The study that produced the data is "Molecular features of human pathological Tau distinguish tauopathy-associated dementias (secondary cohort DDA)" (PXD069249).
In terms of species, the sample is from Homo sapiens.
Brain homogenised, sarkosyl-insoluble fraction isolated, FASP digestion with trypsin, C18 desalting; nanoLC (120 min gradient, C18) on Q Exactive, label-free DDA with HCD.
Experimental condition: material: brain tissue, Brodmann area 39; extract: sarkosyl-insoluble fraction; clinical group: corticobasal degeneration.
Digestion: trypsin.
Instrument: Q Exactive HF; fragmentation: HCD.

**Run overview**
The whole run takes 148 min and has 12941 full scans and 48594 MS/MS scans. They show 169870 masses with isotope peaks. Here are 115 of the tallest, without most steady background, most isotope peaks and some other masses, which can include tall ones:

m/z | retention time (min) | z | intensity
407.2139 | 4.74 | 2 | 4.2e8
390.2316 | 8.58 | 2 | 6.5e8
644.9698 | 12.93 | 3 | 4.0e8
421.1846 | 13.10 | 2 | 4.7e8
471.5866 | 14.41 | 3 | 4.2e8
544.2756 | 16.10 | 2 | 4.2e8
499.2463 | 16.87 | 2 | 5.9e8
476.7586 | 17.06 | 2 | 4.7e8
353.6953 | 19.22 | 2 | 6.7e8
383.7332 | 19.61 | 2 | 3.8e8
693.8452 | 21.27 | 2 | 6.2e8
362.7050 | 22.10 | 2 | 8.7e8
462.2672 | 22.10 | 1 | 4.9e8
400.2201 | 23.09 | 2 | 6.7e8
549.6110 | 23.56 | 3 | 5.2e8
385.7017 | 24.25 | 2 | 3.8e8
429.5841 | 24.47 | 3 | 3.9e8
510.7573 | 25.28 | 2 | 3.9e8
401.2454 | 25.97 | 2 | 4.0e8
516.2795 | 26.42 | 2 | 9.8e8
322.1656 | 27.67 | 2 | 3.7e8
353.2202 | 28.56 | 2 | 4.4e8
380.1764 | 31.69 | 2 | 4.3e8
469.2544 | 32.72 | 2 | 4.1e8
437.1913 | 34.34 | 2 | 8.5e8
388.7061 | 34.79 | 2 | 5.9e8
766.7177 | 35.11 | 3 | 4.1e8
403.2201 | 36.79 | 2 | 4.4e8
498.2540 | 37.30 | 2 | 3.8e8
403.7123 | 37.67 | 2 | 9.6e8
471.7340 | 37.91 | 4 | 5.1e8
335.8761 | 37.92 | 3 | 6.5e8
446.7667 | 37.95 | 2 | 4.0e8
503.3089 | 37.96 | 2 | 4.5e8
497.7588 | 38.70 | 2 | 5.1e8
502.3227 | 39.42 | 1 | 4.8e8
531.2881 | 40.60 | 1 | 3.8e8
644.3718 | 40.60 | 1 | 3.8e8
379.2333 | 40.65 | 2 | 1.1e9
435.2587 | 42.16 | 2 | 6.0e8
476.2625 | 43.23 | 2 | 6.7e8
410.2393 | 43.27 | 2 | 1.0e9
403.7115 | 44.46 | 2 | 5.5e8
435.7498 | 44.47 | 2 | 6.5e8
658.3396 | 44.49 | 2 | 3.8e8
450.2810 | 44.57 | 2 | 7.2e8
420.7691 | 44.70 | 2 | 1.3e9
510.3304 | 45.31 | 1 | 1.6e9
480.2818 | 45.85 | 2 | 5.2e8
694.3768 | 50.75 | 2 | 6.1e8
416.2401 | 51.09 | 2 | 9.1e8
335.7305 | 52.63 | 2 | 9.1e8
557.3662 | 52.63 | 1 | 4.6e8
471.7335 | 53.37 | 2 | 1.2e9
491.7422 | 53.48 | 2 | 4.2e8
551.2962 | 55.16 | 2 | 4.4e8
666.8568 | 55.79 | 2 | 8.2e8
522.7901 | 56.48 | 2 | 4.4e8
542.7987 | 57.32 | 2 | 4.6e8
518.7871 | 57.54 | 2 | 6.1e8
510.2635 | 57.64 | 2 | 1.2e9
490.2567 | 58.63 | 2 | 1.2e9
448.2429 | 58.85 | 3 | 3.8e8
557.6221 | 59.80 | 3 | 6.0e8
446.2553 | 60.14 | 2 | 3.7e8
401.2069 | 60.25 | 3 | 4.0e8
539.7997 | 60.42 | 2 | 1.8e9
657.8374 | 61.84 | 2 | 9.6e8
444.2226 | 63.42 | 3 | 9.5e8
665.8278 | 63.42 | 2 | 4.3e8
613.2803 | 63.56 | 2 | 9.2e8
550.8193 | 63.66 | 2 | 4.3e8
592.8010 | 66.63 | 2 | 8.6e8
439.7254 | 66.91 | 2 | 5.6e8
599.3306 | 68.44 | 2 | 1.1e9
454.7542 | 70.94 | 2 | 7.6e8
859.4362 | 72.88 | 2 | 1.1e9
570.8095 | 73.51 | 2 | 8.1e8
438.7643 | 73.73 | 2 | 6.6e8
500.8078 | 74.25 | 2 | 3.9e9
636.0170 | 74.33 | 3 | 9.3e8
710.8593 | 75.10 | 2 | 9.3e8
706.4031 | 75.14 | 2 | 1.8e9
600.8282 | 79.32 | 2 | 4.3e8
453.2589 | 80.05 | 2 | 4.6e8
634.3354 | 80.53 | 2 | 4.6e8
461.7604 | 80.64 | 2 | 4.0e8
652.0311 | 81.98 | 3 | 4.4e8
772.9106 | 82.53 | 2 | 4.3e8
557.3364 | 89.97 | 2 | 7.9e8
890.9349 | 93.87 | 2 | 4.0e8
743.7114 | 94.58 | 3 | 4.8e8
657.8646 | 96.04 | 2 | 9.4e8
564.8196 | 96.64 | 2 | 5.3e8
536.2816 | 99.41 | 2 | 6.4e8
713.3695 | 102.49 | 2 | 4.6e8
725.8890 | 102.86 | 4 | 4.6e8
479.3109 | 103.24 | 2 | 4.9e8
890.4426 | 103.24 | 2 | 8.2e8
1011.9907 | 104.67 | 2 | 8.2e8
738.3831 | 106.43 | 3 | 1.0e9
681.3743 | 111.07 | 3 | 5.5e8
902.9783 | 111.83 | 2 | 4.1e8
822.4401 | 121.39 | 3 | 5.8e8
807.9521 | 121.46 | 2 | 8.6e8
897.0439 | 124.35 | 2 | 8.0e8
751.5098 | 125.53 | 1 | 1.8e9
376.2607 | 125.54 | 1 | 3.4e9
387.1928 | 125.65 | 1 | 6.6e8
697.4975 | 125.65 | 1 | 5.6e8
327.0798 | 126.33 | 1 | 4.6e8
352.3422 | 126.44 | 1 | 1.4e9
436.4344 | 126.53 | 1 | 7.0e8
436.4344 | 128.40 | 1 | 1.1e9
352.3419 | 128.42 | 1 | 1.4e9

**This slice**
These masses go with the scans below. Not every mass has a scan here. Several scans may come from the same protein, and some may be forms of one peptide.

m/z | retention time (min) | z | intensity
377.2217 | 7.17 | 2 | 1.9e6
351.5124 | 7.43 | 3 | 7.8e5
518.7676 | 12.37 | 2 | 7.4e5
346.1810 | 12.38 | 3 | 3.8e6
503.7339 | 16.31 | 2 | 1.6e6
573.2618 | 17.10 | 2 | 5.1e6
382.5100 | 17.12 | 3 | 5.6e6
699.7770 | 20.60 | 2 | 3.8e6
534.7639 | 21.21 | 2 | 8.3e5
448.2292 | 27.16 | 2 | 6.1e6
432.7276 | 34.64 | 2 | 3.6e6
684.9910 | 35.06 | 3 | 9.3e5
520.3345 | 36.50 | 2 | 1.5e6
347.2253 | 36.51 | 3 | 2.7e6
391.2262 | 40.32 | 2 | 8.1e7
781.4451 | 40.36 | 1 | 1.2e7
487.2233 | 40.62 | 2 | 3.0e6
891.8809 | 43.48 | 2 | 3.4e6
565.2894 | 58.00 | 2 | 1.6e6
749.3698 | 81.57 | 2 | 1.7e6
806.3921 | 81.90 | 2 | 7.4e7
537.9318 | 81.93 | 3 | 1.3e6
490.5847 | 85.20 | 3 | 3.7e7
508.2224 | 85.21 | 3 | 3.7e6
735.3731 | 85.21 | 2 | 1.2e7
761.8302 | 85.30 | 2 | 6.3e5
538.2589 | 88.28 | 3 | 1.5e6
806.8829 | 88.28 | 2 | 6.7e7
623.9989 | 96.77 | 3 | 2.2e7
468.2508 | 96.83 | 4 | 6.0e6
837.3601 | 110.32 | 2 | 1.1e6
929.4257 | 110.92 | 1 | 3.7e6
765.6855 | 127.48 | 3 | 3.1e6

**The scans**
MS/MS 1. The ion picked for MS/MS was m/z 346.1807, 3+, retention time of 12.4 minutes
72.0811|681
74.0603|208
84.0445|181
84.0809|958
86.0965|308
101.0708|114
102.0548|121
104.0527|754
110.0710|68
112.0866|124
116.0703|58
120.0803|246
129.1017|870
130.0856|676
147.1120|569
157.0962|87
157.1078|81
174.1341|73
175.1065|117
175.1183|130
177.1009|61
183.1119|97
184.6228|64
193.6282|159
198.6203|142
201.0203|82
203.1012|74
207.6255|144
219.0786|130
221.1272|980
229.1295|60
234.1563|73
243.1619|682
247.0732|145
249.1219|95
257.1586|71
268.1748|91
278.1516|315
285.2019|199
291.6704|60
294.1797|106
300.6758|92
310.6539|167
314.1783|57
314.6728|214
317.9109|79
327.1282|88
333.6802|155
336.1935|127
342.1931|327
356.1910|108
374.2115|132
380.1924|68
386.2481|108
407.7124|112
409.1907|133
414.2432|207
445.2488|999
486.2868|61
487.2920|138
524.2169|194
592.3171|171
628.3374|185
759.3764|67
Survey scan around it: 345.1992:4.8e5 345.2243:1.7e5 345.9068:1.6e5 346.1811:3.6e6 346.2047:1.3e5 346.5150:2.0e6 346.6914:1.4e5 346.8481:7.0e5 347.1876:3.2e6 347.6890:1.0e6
Ranked matches: {"RKEVDMMK": "99%"}
Fragment assignments: 147.11 y1+ | 74.06 y1++ | 278.15 y2+ | 409.19 y3+ | 524.22 y4+ | 285.20 b2+ | 414.24 b3+ | 207.63 b3++ | 257.16 b4++ | 628.34 b5+ | 314.67 b5++ | 759.38 b6+ | 380.19 b6++ | 129.10 y1-H2O+ | 130.09 y1-NH3+ | 268.17 b2-NH3+ | 198.62 b3-H2O++ | 386.25 a3+ | 72.08 imm(V) | 84.04 imm(E-H2O) | 84.08 imm(K-NH3) | 102.05 imm(E) | 104.05 imm(M) | 112.09 imm(R-NH3)

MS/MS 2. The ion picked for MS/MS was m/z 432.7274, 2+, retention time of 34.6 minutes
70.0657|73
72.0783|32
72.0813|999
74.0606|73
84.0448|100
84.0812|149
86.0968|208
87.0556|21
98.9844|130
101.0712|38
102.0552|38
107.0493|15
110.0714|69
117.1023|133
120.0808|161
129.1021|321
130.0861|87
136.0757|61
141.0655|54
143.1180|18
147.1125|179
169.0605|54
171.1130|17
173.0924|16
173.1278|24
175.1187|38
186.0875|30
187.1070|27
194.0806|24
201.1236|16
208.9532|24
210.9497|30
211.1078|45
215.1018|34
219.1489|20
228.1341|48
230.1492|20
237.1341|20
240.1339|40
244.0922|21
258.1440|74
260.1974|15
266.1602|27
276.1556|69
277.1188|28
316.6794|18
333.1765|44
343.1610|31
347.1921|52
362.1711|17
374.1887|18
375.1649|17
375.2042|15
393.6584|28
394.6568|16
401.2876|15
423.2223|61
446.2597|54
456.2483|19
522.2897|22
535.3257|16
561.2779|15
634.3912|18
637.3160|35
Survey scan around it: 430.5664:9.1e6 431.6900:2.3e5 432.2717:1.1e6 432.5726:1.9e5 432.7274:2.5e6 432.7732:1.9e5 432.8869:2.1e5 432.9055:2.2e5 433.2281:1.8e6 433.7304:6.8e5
Ranked matches: {"VQDVFEK": "99%"}
Fragment assignments: 147.11 y1+ | 276.16 y2+ | 423.22 y3+ | 522.29 y4+ | 637.32 y5+ | 228.13 b2+ | 343.16 b3+ | 129.10 y1-H2O+ | 130.09 y1-NH3+ | 258.14 y2-H2O+ | 374.19 y6-H2O++ | 211.11 b2-NH3+ | 187.11 internal-DV-CO | 215.10 internal-DV | 244.09 internal-QD | 277.12 internal-FE | 362.17 internal-DVF | 72.08 imm(V) | 84.04 imm(E-H2O) | 84.08 imm(K-NH3) | 101.07 imm(Q) | 102.06 imm(E) | 120.08 imm(F)

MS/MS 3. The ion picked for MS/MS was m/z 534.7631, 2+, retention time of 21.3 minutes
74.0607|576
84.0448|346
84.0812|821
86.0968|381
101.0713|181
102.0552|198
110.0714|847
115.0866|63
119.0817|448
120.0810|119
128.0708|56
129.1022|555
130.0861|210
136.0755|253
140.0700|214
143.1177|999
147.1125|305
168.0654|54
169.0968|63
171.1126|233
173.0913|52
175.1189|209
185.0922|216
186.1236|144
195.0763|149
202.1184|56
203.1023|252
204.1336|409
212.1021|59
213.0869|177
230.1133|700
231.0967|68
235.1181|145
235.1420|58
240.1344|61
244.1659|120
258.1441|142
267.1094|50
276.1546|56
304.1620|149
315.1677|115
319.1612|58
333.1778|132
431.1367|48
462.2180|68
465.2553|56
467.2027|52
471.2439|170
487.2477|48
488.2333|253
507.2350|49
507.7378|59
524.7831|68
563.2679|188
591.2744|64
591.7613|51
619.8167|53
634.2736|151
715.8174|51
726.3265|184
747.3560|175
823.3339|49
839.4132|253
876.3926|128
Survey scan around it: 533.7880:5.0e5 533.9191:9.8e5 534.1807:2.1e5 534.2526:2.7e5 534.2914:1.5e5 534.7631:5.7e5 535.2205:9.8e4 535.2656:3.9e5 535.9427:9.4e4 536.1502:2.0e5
Ranked matches: {"TQIYTEEGK": "99%"}
Fragment assignments: 147.11 y1+ | 204.13 y2+ | 333.18 y3+ | 462.22 y4+ | 563.27 y5+ | 726.33 y6+ | 839.41 y7+ | 230.11 b2+ | 129.10 y1-H2O+ | 130.09 y1-NH3+ | 186.12 y2-H2O+ | 315.17 y3-H2O+ | 212.10 b2-H2O+ | 213.09 b2-NH3+ | 74.06 a1+ | 202.12 a2+ | 84.04 imm(E-H2O) | 84.08 imm(K-NH3) | 86.10 imm(L/I) | 101.07 imm(Q) | 102.06 imm(E) | 136.08 imm(Y)

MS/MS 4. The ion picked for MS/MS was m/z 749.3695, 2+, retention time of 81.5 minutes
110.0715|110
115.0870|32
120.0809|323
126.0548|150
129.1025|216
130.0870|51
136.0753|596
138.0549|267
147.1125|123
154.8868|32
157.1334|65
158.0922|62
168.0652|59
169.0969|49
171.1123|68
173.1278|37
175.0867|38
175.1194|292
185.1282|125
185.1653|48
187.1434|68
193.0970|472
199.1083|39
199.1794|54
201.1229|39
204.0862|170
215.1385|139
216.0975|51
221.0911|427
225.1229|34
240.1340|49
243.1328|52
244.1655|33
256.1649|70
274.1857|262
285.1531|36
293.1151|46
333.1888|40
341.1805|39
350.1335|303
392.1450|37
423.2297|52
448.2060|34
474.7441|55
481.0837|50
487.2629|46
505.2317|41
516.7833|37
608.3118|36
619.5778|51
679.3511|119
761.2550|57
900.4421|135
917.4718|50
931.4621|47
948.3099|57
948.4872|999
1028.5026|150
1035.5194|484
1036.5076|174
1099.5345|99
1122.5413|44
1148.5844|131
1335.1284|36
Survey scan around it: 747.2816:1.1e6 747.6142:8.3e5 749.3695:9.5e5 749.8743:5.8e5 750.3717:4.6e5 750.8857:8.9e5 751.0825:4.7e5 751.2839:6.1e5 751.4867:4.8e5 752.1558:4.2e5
Ranked matches: {"GYELSPTAAANFTR": "99%"}
Fragment assignments: 175.12 y1+ | 423.23 y3+ | 608.31 y5+ | 679.35 y6+ | 948.49 y9+ | 474.74 y9++ | 1035.52 y10+ | 221.09 b2+ | 350.13 b3+ | 158.09 y1-NH3+ | 931.46 y9-NH3+ | 193.10 a2+ | 171.11 internal-PT-CO | 173.13 internal-LS-CO | 199.11 internal-PT | 201.12 internal-LS | 215.14 internal-EL-CO | 225.12 internal-EL-H2O | 243.13 internal-EL | 341.18 internal-PTAA | 120.08 imm(F) | 136.08 imm(Y)

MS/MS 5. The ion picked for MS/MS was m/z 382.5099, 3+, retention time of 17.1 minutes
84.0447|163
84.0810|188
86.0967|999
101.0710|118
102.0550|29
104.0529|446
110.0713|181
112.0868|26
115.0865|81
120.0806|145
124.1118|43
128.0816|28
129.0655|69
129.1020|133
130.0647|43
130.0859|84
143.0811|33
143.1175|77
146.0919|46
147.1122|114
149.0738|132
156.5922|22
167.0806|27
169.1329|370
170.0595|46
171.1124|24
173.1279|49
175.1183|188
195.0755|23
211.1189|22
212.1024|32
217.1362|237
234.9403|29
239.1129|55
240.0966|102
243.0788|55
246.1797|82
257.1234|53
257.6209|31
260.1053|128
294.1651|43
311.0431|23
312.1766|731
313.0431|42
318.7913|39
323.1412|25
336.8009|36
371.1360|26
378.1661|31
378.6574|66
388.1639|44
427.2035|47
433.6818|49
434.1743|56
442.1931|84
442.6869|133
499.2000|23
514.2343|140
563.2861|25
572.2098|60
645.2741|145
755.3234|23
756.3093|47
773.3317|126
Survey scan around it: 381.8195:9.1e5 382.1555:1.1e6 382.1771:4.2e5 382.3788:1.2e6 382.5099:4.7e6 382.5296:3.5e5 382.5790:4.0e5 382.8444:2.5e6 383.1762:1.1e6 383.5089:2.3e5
Ranked matches: {"IMQQMSDHR": "99%"}
Fragment assignments: 175.12 y1+ | 312.18 y2+ | 156.59 y2++ | 427.20 y3+ | 514.23 y4+ | 257.62 y4++ | 645.27 y5+ | 323.14 y5++ | 773.33 y6+ | 294.17 y2-H2O+ | 755.32 y6-H2O+ | 756.31 y6-NH3+ | 378.17 y6-H2O++ | 378.66 y6-NH3++ | 442.19 y7-H2O++ | 442.69 y7-NH3++ | 217.14 a2+ | 257.12 internal-QQ | 260.11 internal-MQ | 388.16 internal-MQQ | 84.04 imm(Q-NH3) | 86.10 imm(L/I) | 101.07 imm(Q) | 104.05 imm(M) | 110.07 imm(H) | 112.09 imm(R-NH3)

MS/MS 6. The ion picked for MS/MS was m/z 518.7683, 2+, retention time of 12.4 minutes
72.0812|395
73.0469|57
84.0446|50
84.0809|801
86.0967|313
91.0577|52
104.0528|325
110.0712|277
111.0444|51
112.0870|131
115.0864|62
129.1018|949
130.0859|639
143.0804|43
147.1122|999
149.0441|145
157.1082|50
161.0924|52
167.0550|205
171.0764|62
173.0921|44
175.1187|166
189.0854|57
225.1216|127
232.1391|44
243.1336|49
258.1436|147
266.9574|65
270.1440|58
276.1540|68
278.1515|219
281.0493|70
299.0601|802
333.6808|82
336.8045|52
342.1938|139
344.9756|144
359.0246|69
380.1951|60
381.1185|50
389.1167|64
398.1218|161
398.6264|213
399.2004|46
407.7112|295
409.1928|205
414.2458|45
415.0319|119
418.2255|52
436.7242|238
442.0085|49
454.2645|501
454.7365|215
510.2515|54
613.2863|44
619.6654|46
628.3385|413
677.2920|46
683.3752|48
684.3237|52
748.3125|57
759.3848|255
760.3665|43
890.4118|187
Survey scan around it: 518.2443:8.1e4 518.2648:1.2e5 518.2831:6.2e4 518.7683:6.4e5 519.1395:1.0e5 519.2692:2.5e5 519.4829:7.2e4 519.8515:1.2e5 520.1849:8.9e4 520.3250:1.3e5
The same neutral mass as scan 1, in a different charge state and at about the same time. Shared peaks include scan 1's b3+, b5+, b6+, b6++, y1+, y2+ and y3+.
Ranked matches: {"RKEVDMMK": "95%"}
Fragment assignments: 147.11 y1+ | 278.15 y2+ | 409.19 y3+ | 414.25 b3+ | 628.34 b5+ | 759.38 b6+ | 380.20 b6++ | 890.41 b7+ | 129.10 y1-H2O+ | 130.09 y1-NH3+ | 510.25 p-NH3++ | 72.08 imm(V) | 84.04 imm(E-H2O) | 84.08 imm(K-NH3) | 104.05 imm(M) | 112.09 imm(R-NH3)

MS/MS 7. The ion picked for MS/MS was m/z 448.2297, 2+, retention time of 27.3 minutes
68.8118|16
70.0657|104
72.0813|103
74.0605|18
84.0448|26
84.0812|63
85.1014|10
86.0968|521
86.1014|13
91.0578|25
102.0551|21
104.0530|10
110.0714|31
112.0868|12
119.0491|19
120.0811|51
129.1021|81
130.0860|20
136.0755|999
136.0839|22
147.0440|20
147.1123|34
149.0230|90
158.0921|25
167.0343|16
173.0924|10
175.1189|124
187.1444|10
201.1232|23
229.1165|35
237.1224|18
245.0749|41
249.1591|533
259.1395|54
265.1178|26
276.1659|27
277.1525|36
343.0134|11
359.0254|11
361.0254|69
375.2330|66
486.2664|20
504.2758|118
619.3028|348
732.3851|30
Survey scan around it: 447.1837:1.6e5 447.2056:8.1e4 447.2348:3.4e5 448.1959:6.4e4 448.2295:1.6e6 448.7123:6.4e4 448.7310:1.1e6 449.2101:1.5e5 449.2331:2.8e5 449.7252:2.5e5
Ranked matches: {"YIDEVTR": "99%"}
Fragment assignments: 175.12 y1+ | 276.17 y2+ | 375.23 y3+ | 504.28 y4+ | 619.30 y5+ | 732.39 y6+ | 277.15 b2+ | 158.09 y1-NH3+ | 486.27 y4-H2O+ | 249.16 a2+ | 201.12 internal-VT | 229.12 internal-ID | 245.07 internal-DE | 72.08 imm(V) | 74.06 imm(T) | 84.04 imm(E-H2O) | 86.10 imm(L/I) | 102.06 imm(E) | 112.09 imm(R-NH3) | 136.08 imm(Y)

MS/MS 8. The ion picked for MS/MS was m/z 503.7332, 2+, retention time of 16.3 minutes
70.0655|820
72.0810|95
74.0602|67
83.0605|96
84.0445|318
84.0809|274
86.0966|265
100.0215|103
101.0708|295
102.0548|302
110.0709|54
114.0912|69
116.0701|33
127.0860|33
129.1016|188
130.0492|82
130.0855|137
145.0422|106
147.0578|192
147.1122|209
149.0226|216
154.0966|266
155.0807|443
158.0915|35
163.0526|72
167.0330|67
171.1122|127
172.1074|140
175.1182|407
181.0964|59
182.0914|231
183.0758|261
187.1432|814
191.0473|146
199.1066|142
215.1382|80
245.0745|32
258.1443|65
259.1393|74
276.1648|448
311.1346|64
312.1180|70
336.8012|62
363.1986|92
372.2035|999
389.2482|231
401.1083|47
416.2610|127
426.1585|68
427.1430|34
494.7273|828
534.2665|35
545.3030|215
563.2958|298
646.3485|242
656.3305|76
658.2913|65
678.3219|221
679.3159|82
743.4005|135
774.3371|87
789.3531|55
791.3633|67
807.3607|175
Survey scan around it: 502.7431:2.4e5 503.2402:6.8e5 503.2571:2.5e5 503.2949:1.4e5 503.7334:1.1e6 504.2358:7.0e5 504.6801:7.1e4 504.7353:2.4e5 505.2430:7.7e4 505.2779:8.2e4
Ranked matches: {"QAEDC[Propionamide]ITR": "99%"}
Fragment assignments: 175.12 y1+ | 276.16 y2+ | 389.25 y3+ | 563.30 y4+ | 678.32 y5+ | 807.36 y6+ | 158.09 y1-NH3+ | 259.14 y2-NH3+ | 789.35 y6-H2O+ | 182.09 b2-H2O+ | 183.08 b2-NH3+ | 311.13 b3-H2O+ | 312.12 b3-NH3+ | 426.16 b4-H2O+ | 427.14 b4-NH3+ | 101.07 a1+ | 172.11 a2+ | 494.73 p-H2O++ | 74.06 imm(T) | 84.04 imm(E-H2O) | 86.10 imm(L/I) | 102.05 imm(E)

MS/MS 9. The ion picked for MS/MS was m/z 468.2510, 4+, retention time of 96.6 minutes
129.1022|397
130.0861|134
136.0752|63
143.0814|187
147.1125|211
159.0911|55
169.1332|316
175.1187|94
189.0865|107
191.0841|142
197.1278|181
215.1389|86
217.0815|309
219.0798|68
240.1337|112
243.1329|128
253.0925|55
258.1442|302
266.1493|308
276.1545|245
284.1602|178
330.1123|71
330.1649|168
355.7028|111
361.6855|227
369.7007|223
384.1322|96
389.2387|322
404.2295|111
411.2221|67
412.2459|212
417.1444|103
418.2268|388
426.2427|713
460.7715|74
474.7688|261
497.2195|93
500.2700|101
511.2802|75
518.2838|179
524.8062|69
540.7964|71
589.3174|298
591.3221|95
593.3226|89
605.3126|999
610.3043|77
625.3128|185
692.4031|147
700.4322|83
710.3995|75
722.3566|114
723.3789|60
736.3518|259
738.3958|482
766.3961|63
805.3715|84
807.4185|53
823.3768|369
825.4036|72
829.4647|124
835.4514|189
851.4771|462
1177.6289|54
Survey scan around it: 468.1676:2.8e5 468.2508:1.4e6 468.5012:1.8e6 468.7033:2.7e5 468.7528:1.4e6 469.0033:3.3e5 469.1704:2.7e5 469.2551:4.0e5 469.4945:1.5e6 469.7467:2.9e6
Ranked matches: {"LKDHMLIPVSMSELEK": "99%"}
Fragment assignments: 147.11 y1+ | 276.15 y2+ | 389.24 y3+ | 518.28 y4+ | 605.31 y5+ | 736.35 y6+ | 823.38 y7+ | 625.31 b5+ | 738.40 b6+ | 369.70 b6++ | 851.48 b7+ | 426.24 b7++ | 474.77 b8++ | 129.10 y1-H2O+ | 130.09 y1-NH3+ | 258.14 y2-H2O+ | 500.27 y4-H2O+ | 805.37 y7-H2O+ | 710.40 a6+ | 169.13 internal-PV-CO | 189.09 internal-SE-CO | 191.08 internal-SM-CO | 197.13 internal-PV | 215.14 internal-EL-CO | 217.08 internal-SE | 219.08 internal-SM | 243.13 internal-EL | 253.09 internal-DH | 266.15 internal-PVS-H2O | 284.16 internal-PVS | 330.16 internal-SEL | 384.13 internal-DHM | 497.22 internal-DHML

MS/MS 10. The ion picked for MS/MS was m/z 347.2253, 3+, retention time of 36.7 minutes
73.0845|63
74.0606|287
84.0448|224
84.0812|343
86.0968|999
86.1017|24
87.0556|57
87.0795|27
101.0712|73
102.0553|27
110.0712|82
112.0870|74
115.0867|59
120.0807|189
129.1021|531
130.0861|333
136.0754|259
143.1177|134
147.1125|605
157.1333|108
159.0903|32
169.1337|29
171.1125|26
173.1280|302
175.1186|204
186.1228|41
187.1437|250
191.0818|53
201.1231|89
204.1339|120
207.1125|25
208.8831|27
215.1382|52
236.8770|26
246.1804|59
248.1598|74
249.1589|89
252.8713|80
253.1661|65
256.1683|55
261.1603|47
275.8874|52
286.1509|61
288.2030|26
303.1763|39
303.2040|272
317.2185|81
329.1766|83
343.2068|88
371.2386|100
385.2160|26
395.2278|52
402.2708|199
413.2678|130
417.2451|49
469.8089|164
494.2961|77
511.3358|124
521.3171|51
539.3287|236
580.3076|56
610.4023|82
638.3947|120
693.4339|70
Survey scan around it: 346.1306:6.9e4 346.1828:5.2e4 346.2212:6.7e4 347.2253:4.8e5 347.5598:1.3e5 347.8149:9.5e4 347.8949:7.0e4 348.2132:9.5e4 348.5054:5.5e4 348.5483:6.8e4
Ranked matches: {"TLRPAVVGVK": "99%"}
Fragment assignments: 147.11 y1+ | 74.06 y1++ | 246.18 y2+ | 303.20 y3+ | 402.27 y4+ | 413.27 y8++ | 469.81 y9++ | 215.14 b2+ | 371.24 b3+ | 186.12 b3++ | 539.33 b5+ | 638.39 b6+ | 129.10 y1-H2O+ | 130.09 y1-NH3+ | 521.32 b5-H2O+ | 261.16 b5-H2O++ | 187.14 a2+ | 511.34 a5+ | 610.40 a6+ | 143.12 internal-AV-CO | 171.11 internal-AV | 84.08 imm(K-NH3) | 86.10 imm(L/I) | 112.09 imm(R-NH3)

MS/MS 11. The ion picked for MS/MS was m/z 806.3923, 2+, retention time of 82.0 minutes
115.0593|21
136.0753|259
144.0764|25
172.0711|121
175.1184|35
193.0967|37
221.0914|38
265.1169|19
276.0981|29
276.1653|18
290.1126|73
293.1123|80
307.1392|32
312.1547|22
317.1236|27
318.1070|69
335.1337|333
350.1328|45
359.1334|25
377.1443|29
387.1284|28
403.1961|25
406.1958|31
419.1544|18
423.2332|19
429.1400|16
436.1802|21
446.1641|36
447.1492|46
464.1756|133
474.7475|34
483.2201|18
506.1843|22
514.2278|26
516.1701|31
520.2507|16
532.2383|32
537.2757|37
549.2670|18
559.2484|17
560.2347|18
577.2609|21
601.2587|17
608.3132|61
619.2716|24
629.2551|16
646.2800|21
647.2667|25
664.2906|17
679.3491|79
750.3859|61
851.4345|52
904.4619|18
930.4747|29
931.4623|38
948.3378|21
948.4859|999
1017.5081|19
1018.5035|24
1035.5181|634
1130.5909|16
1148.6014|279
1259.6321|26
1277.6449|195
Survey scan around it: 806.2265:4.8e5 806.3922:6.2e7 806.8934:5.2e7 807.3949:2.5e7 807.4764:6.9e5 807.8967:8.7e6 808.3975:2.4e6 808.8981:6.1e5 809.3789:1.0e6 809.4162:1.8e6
Against scan 4, the neutral mass is about 114.05 Da heavier. Shared peaks include that scan's y1+, y3+, y5+, y6+, y9+, y9++ and y10+. Moved by the same mass: that scan's b2+ to 335.13 (b3+ here), b3+ to 464.18 (b4+ here).
Ranked matches: {"NGYELSPTAAANFTR": "99%"}
Fragment assignments: 175.12 y1+ | 276.17 y2+ | 423.23 y3+ | 537.28 y4+ | 608.31 y5+ | 679.35 y6+ | 750.39 y7+ | 851.43 y8+ | 948.49 y9+ | 474.75 y9++ | 1035.52 y10+ | 1148.60 y11+ | 1277.64 y12+ | 172.07 b2+ | 335.13 b3+ | 464.18 b4+ | 577.26 b5+ | 664.29 b6+ | 520.25 y4-NH3+ | 930.47 y9-H2O+ | 931.46 y9-NH3+ | 1017.51 y10-H2O+ | 1130.59 y11-H2O+ | 1259.63 y12-H2O+ | 317.12 b3-H2O+ | 318.11 b3-NH3+ | 446.16 b4-H2O+ | 447.15 b4-NH3+ | 559.25 b5-H2O+ | 560.23 b5-NH3+ | 646.28 b6-H2O+ | 647.27 b6-NH3+ | 144.08 a2+ | 307.14 a3+ | 436.18 a4+ | 549.27 a5+ | 193.10 internal-GY-CO | 221.09 internal-GY | 265.12 internal-YE-CO | 293.11 internal-YE | 350.13 internal-GYE | 406.20 internal-YEL | 136.08 imm(Y) | 1018.50 y10-H2O+ isotope

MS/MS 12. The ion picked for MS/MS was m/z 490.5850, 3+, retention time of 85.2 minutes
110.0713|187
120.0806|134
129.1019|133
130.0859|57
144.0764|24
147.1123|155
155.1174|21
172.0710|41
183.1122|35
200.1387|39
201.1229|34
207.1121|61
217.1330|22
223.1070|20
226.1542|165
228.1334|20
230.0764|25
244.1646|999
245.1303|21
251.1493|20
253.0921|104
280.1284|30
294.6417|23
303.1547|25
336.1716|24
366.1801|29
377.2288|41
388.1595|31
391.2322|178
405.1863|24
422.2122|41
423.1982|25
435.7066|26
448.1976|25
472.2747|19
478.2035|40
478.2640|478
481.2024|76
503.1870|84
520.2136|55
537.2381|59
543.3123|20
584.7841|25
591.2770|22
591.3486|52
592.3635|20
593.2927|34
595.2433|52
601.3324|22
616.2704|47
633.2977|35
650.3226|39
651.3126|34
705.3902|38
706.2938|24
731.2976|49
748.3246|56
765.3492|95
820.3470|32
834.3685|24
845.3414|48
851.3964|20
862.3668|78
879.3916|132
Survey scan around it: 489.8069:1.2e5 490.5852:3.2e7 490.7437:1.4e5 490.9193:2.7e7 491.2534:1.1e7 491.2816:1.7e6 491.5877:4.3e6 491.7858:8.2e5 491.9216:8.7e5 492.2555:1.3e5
Ranked matches: {"NGIHDLDNISFPK": "99%"}
Fragment assignments: 147.11 y1+ | 244.16 y2+ | 391.23 y3+ | 478.26 y4+ | 591.35 y5+ | 705.39 y6+ | 593.29 y10++ | 172.07 b2+ | 422.21 b4+ | 537.24 b5+ | 650.32 b6+ | 765.35 b7+ | 879.39 b8+ | 129.10 y1-H2O+ | 130.09 y1-NH3+ | 226.15 y2-H2O+ | 584.78 y10-NH3++ | 405.19 b4-NH3+ | 520.21 b5-NH3+ | 633.30 b6-NH3+ | 748.32 b7-NH3+ | 862.37 b8-NH3+ | 144.08 a2+ | 851.40 a8+ | 183.11 internal-IS-H2O | 200.14 internal-NI-CO | 201.12 internal-IS | 228.13 internal-NI | 230.08 internal-DN | 251.15 internal-IH | 253.09 internal-HD | 423.20 internal-GIHD | 481.20 internal-HDLD | 110.07 imm(H) | 120.08 imm(F)

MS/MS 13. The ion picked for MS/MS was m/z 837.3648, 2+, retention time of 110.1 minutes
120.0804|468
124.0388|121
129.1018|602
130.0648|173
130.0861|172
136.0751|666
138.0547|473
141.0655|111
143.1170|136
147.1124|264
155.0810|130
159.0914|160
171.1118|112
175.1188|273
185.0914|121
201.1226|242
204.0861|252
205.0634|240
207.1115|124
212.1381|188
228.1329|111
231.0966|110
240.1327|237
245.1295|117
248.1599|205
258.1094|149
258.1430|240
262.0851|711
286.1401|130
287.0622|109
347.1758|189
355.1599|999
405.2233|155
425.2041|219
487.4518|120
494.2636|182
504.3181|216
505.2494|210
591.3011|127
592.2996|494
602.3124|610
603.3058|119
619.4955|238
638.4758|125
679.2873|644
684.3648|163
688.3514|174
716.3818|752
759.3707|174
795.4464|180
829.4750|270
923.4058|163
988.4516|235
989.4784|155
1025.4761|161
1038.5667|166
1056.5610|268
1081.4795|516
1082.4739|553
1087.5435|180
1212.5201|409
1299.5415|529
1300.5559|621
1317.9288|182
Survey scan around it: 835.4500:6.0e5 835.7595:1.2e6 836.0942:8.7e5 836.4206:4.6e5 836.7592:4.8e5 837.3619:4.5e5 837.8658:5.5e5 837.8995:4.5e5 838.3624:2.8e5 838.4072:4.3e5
Ranked matches: {"GM[Oxidation]GLSMGTMIC[Propionamide]GWDK": "99%"}
Fragment assignments: 147.11 y1+ | 679.29 y5+ | 923.41 y7+ | 1081.48 y9+ | 1212.52 y10+ | 1299.54 y11+ | 205.06 b2+ | 262.09 b3+ | 129.10 y1-H2O+ | 130.09 y1-NH3+ | 141.07 b2-CH4SO+ | 240.13 internal-GLS-H2O | 258.14 internal-GLS | 159.09 imm(W) | 1082.47 y9+ isotope | 1300.56 y11+ isotope

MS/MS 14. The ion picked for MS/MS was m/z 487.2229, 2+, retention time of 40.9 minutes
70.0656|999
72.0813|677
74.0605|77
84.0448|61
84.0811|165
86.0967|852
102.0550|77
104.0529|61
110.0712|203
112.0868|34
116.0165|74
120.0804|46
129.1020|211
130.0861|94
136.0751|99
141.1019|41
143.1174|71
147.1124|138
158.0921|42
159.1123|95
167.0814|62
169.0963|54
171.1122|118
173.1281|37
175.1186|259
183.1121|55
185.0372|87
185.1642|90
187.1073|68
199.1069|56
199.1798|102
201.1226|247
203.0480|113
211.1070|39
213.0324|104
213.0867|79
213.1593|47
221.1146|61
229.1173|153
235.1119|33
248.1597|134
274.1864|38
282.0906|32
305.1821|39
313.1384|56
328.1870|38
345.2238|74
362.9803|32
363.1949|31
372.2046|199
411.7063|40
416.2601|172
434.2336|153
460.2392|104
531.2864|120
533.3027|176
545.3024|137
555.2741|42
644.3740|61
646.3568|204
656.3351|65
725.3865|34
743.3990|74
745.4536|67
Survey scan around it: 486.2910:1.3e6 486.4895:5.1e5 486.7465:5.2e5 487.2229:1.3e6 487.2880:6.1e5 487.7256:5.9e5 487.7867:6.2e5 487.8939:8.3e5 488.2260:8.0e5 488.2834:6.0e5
Ranked matches: no confident match

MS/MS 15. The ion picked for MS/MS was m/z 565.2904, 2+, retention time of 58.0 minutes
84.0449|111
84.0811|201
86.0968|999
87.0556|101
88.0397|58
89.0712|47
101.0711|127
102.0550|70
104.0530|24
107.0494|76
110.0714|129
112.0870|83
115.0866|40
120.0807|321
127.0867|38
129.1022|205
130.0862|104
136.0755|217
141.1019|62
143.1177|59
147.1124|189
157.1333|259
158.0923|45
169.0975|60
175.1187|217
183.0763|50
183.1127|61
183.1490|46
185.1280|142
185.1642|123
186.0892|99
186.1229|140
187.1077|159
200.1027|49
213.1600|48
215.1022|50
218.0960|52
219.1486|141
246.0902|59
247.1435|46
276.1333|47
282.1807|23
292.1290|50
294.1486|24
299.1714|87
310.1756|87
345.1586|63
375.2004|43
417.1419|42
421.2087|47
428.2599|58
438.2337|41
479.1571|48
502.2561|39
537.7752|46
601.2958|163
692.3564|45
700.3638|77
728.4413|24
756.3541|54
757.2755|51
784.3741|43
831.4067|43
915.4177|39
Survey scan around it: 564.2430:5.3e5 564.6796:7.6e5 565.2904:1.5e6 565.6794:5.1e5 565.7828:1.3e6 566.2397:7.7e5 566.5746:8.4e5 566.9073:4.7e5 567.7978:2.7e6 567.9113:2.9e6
Ranked matches: {"LANMVYQYK": "99%"}
Fragment assignments: 147.11 y1+ | 310.18 y2+ | 438.23 y3+ | 601.30 y4+ | 700.36 y5+ | 831.41 y6+ | 185.13 b2+ | 299.17 b3+ | 129.10 y1-H2O+ | 130.09 y1-NH3+ | 421.21 y3-NH3+ | 157.13 a2+ | 345.16 internal-NMV | 84.04 imm(Q-NH3) | 84.08 imm(K-NH3) | 86.10 imm(L/I) | 87.06 imm(N) | 101.07 imm(Q) | 104.05 imm(M) | 136.08 imm(Y)

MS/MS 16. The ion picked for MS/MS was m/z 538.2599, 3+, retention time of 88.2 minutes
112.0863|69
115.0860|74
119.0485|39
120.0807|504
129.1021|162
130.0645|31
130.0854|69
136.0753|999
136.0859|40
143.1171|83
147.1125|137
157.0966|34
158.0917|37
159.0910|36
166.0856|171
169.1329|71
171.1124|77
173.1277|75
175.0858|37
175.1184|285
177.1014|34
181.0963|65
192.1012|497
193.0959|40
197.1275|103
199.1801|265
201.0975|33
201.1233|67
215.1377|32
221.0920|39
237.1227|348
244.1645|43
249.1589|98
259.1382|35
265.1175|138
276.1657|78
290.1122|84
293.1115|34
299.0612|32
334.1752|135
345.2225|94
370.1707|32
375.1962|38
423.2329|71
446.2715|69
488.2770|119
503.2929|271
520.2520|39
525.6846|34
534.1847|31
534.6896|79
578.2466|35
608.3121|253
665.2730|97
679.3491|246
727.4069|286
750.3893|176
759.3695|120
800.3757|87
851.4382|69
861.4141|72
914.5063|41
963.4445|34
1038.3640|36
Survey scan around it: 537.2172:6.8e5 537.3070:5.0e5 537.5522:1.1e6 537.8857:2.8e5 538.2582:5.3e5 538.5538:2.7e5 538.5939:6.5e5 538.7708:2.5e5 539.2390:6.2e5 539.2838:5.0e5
Compared with scan 11, this peptide measures about 0.99 Da heavier. Recurring here: that scan's y1+, y2+, y3+, y5+, y6+, y7+ and y8+. Shifted by that mass: that scan's b5+ to 578.25, b6+ to 665.27.
Ranked matches: {"N[Deamidated]GYELSPTAAANFTR": "95%"}
Fragment assignments: 175.12 y1+ | 276.17 y2+ | 423.23 y3+ | 608.31 y5+ | 679.35 y6+ | 750.39 y7+ | 851.44 y8+ | 578.25 b5+ | 665.27 b6+ | 158.09 y1-NH3+ | 259.14 y2-NH3+ | 520.25 y4-NH3+ | 112.09 imm(R-NH3) | 120.08 imm(F) | 136.08 imm(Y)

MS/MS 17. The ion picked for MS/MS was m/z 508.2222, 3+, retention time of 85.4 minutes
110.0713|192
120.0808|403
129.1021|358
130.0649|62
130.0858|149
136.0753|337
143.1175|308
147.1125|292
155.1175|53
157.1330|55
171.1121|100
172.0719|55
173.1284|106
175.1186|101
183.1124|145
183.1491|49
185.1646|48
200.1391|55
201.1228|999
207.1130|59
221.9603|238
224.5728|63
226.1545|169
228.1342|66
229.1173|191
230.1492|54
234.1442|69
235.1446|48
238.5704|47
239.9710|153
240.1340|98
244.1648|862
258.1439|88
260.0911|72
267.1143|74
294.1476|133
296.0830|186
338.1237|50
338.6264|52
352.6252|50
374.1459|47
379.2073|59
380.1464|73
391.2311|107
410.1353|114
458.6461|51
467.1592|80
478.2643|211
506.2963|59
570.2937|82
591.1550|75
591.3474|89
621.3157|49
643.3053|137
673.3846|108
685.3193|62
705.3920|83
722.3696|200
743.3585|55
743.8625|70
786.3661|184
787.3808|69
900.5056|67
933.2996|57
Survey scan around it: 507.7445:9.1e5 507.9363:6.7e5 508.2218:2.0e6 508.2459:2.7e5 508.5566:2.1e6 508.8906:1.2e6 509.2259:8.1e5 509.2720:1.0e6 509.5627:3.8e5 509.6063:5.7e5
Compared with scan 12, this peptide measures about 52.91 Da heavier. Recurring here: scan 12's b2+, y1+, y2+, y3+, y4+, y5+ and y6+.
Ranked matches: {"NGIHDLDNISFPK + an iron(III) ion in place of three protons (+52.911 Da) (site open)": "90%"}
Fragment assignments: 147.11 y1+ | 244.16 y2+ | 391.23 y3+ | 478.26 y4+ | 591.35 y5+ | 705.39 y6+ | 172.07 b2+ | 129.10 y1-H2O+ | 130.09 y1-NH3+ | 226.15 y2-H2O+ | 110.07 imm(H) | 120.08 imm(F)

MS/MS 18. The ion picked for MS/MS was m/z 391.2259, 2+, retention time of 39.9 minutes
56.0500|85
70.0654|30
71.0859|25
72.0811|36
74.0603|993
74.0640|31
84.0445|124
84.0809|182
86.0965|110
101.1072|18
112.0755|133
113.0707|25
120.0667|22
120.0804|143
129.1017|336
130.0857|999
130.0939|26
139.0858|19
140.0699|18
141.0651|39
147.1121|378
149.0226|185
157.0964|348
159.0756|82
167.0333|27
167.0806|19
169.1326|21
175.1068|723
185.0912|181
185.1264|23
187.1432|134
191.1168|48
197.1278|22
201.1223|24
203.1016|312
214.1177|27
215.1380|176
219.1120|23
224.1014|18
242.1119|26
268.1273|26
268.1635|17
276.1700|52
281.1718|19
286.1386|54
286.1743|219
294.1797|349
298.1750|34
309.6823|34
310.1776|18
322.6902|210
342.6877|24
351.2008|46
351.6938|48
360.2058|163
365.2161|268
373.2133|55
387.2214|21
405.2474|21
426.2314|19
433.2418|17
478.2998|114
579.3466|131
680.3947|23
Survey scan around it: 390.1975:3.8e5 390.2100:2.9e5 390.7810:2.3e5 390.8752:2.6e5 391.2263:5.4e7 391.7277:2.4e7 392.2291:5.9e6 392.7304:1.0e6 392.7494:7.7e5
Ranked matches: {"TTTLAFK": "99%"}
Fragment assignments: 147.11 y1+ | 294.18 y2+ | 365.22 y3+ | 478.30 y4+ | 579.35 y5+ | 680.39 y6+ | 203.10 b2+ | 129.10 y1-H2O+ | 130.09 y1-NH3+ | 276.17 y2-H2O+ | 281.17 y5-H2O++ | 185.09 b2-H2O+ | 286.14 b3-H2O+ | 74.06 a1+ | 175.11 a2+ | 185.13 internal-LA | 187.14 internal-TL-CO | 191.12 internal-AF-CO | 197.13 internal-TL-H2O | 215.14 internal-TL | 219.11 internal-AF | 268.16 internal-TLA-H2O | 286.17 internal-TLA | 387.22 internal-TTLA | 433.24 internal-TLAF | 84.08 imm(K-NH3) | 86.10 imm(L/I) | 101.11 imm(K) | 120.08 imm(F)

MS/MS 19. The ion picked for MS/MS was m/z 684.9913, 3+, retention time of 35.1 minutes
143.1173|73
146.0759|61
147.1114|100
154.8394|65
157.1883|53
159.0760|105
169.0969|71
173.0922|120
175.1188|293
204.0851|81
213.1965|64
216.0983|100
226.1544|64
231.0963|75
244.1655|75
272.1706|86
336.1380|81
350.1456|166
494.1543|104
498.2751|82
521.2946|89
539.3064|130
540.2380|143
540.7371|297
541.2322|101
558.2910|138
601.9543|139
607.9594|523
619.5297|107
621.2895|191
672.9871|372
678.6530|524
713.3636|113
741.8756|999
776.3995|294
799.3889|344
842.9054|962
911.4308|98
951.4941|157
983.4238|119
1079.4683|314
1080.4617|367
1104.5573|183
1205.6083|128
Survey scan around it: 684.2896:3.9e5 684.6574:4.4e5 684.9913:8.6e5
Ranked matches: {"ETHSDGPEQC[Propionamide]ELVQRPR with an M+1 precursor": "90%"}
Fragment assignments: 175.12 y1+ | 272.17 y2+ | 713.36 y11++ | 741.88 y12++ | 799.39 y13++ | 842.91 y14++ | 911.43 y15++ | 607.96 y15+++ | 231.10 b2+ | 539.31 y4-NH3+ | 350.15 b3-H2O+ | 678.65 p-H2O+++

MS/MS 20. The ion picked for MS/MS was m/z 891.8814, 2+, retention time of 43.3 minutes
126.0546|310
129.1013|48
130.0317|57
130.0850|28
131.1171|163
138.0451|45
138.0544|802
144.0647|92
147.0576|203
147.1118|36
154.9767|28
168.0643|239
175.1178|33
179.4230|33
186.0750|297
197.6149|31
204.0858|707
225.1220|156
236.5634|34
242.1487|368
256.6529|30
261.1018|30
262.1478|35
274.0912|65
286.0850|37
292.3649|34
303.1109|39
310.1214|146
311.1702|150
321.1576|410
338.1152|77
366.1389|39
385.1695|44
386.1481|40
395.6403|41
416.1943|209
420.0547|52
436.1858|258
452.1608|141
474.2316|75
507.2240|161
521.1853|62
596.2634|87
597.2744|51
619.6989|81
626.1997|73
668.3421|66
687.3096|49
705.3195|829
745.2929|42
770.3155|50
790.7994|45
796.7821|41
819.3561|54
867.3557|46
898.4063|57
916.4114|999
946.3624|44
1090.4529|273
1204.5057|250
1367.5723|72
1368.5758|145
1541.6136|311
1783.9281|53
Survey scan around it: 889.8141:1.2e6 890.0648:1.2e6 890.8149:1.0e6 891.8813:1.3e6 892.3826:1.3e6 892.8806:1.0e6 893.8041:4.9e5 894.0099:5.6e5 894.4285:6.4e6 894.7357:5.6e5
Ranked matches: {"LQC[Propionamide]YNC[Propionamide]PNPTADC[Propionamide]K": "99%"}
Fragment assignments: 147.11 y1+ | 321.16 y2+ | 436.19 y3+ | 507.22 y4+ | 705.32 y6+ | 819.36 y7+ | 916.41 y8+ | 1090.45 y9+ | 1204.51 y10+ | 1367.57 y11+ | 1541.61 y12+ | 242.15 b2+ | 416.19 b3+ | 867.36 b6+ | 129.10 y1-H2O+ | 130.09 y1-NH3+ | 687.31 y6-H2O+ | 898.41 y8-H2O+ | 225.12 b2-NH3+ | 303.11 internal-QC[Propionamide] | 310.12 internal-C[Propionamide]Y-CO | 338.12 internal-C[Propionamide]Y | 385.17 internal-PTAD | 386.15 internal-NC[Propionamide]P | 452.16 internal-C[Propionamide]YN | 596.26 internal-PNPTAD | 626.20 internal-C[Propionamide]YNC[Propionamide]

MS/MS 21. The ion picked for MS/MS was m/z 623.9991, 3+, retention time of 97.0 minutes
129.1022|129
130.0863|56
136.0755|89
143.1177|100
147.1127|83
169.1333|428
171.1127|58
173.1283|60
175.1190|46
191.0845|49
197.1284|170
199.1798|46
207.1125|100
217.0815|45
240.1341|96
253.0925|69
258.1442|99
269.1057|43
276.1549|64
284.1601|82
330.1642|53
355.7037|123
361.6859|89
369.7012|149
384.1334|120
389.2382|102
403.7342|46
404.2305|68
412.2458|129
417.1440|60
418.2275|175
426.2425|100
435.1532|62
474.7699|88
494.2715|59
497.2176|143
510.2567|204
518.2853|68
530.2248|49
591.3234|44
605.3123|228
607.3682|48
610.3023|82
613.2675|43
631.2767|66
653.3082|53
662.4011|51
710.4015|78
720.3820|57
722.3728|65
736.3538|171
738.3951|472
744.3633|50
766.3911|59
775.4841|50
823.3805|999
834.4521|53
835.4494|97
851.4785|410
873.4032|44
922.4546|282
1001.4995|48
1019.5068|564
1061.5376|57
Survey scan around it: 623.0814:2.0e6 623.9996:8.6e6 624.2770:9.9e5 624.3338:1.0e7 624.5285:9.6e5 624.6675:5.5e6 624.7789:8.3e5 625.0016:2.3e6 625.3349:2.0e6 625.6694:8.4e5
The same neutral mass as scan 9, at another charge and at about the same time. Recurring here: scan 9's b8++, y1+, y2+, y3+, y4+, y5+, y6+ and y7+.
Ranked matches: {"LKDHMLIPVSMSELEK": "99%"}
Fragment assignments: 147.11 y1+ | 276.15 y2+ | 389.24 y3+ | 518.29 y4+ | 605.31 y5+ | 736.35 y6+ | 823.38 y7+ | 922.45 y8+ | 1019.51 y9+ | 510.26 y9++ | 494.27 b4+ | 738.40 b6+ | 369.70 b6++ | 851.48 b7+ | 426.24 b7++ | 474.77 b8++ | 129.10 y1-H2O+ | 130.09 y1-NH3+ | 258.14 y2-H2O+ | 1001.50 y9-H2O+ | 720.38 b6-H2O+ | 834.45 b7-NH3+ | 710.40 a6+ | 169.13 internal-PV-CO | 197.13 internal-PV | 217.08 internal-SE | 253.09 internal-DH | 269.11 internal-HM | 284.16 internal-PVS | 330.16 internal-SEL | 384.13 internal-DHM | 435.15 internal-SMSE | 497.22 internal-DHML | 631.28 internal-PVSMSE

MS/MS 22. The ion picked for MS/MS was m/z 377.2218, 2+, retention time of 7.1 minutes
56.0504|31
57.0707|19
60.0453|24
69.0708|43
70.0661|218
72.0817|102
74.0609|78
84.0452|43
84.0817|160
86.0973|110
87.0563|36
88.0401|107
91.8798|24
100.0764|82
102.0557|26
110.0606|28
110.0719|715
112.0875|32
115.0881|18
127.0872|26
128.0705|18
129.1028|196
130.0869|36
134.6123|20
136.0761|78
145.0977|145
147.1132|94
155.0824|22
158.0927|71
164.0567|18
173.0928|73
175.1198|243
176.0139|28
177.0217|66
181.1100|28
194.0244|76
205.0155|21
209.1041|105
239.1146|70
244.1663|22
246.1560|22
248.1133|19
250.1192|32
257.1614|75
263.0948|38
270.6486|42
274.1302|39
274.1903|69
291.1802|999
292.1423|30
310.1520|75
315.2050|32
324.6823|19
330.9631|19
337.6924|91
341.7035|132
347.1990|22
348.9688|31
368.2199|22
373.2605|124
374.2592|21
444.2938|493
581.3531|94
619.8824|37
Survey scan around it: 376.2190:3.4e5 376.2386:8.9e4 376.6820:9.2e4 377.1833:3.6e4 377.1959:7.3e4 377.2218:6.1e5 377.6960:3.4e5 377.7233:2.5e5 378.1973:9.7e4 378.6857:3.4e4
Ranked matches: {"ATHAVVR": "99%"}
Fragment assignments: 175.12 y1+ | 274.19 y2+ | 373.26 y3+ | 444.29 y4+ | 581.35 y5+ | 291.18 y5++ | 341.70 y6++ | 173.09 b2+ | 310.15 b3+ | 158.09 y1-NH3+ | 257.16 y2-NH3+ | 155.08 b2-H2O+ | 292.14 b3-H2O+ | 145.10 a2+ | 368.22 p-H2O++ | 181.11 internal-HA-CO | 209.10 internal-HA | 239.11 internal-TH | 72.08 imm(V) | 74.06 imm(T) | 110.07 imm(H) | 112.09 imm(R-NH3)

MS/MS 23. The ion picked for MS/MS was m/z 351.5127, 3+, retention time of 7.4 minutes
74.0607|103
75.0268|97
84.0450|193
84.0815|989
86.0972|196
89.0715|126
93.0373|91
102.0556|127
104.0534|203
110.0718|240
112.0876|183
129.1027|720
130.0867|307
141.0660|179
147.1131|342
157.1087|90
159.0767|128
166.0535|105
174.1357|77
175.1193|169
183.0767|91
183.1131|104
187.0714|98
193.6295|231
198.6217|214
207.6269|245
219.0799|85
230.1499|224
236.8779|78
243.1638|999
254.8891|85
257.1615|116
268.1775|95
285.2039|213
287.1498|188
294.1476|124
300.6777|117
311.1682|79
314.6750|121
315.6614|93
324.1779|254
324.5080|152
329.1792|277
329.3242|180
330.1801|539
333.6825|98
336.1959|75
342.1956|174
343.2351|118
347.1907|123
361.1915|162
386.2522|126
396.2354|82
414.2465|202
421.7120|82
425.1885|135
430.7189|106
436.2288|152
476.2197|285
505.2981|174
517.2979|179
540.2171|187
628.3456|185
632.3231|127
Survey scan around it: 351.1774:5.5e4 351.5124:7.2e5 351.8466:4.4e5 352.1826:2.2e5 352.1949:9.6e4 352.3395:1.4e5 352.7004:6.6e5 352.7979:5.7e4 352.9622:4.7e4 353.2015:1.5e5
Relative to scan 6, this peptide measures about 15.99 Da heavier. The peaks in common include that scan's b3+, b5+ and y1+. Moved by the same mass: that scan's y2+ to 294.15, y3+ to 425.19.
Ranked matches: {"RKEVDMM[Oxidation]K": "90%", "RKEVDM[Oxidation]MK": "5%"}
The fragments leave the site open.
Fragment assignments for the first candidate: 147.11 y1+ | 74.06 y1++ | 294.15 y2+ | 425.19 y3+ | 540.22 y4+ | 285.20 b2+ | 414.25 b3+ | 207.63 b3++ | 257.16 b4++ | 628.35 b5+ | 314.68 b5++ | 129.10 y1-H2O+ | 130.09 y1-NH3+ | 230.15 y2-CH4SO+ | 361.19 y3-CH4SO+ | 476.22 y4-CH4SO+ | 268.18 b2-NH3+ | 396.24 b3-H2O+ | 198.62 b3-H2O++ | 386.25 a3+ | 330.18 p-CH4SO+++ | 84.05 imm(E-H2O) | 84.08 imm(K-NH3) | 102.06 imm(E) | 104.05 imm(M) | 112.09 imm(R-NH3)

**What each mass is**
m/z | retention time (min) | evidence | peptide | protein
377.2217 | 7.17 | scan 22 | ATHAVVR | DDAH1
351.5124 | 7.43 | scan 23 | RKEVDMM[Oxidation]K (site uncertain) | DDAH1
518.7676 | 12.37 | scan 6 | RKEVDMMK | DDAH1
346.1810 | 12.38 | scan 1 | RKEVDMMK | DDAH1
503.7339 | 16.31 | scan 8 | QAEDC[Propionamide]ITR | LANCL1
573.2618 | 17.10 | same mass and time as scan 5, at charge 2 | IMQQMSDHR | DDAH1
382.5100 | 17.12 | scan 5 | IMQQMSDHR | DDAH1
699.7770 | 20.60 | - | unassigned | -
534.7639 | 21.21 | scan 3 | TQIYTEEGK | NTNG1
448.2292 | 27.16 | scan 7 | YIDEVTR | CACNA2D2
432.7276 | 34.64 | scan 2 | VQDVFEK | CACNA2D2
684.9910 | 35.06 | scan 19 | ETHSDGPEQC[Propionamide]ELVQRPR with an M+1 precursor | CACNA2D2
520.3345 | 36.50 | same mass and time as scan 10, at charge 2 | TLRPAVVGVK | CACNA2D2
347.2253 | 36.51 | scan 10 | TLRPAVVGVK | CACNA2D2
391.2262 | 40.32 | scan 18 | TTTLAFK | PSMB5 (or a close relative)
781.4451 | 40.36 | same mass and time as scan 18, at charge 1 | TTTLAFK | PSMB5 (or a close relative)
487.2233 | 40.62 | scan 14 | unassigned | -
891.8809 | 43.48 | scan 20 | LQC[Propionamide]YNC[Propionamide]PNPTADC[Propionamide]K | CD59
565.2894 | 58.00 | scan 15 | LANMVYQYK | PSMB5
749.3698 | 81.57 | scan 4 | GYELSPTAAANFTR | PSMB2
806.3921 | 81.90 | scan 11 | NGYELSPTAAANFTR | PSMB2
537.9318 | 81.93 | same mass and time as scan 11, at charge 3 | NGYELSPTAAANFTR | PSMB2
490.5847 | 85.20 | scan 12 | NGIHDLDNISFPK | PSMB2
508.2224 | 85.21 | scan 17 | NGIHDLDNISFPK with an iron(III) ion in place of three protons (+52.911 Da); the site is not settled | PSMB2
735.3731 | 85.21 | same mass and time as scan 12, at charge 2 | NGIHDLDNISFPK | PSMB2
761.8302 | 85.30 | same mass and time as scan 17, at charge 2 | NGIHDLDNISFPK + an iron(III) ion in place of three protons (+52.911 Da) (site open) | PSMB2
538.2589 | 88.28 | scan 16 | N[Deamidated]GYELSPTAAANFTR | PSMB2
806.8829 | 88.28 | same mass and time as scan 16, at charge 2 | N[Deamidated]GYELSPTAAANFTR | PSMB2
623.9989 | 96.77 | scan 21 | LKDHMLIPVSMSELEK | DDAH1
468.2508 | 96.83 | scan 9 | LKDHMLIPVSMSELEK | DDAH1
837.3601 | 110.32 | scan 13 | GM[Oxidation]GLSMGTMIC[Propionamide]GWDK | PSMB5
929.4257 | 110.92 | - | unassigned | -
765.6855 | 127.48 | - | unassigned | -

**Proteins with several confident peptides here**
- Scans 1, 5, 6, 9, 21, 22 and 23: 4 peptides of N(G),N(G)-dimethylarginine dimethylaminohydrolase 1 (DDAH1, O94760). These scans cover residues 13-19, 99-106, 200-208 and 252-267 of its 285 residues.
- Scans 2, 7, 10 and 19: 4 peptides of Voltage-dependent calcium channel subunit alpha-2/delta-2 (CACNA2D2, Q9NY47). These scans cover residues 407-413, 617-623, 836-845 and 1074-1090 of its 1150 residues.
- Scans 4, 11, 12, 16 and 17: 3 peptides of Proteasome subunit beta type-2 (PSMB2, P49721). These scans cover residues 71-85 and 186-198 of its 201 residues.
- Scans 13, 15 and 18: 3 peptides of Proteasome subunit beta type-5 (PSMB5, P28074). These scans cover residues 60-66 and 142-165 of its 263 residues. 1 of the peptides could also come from a close relative.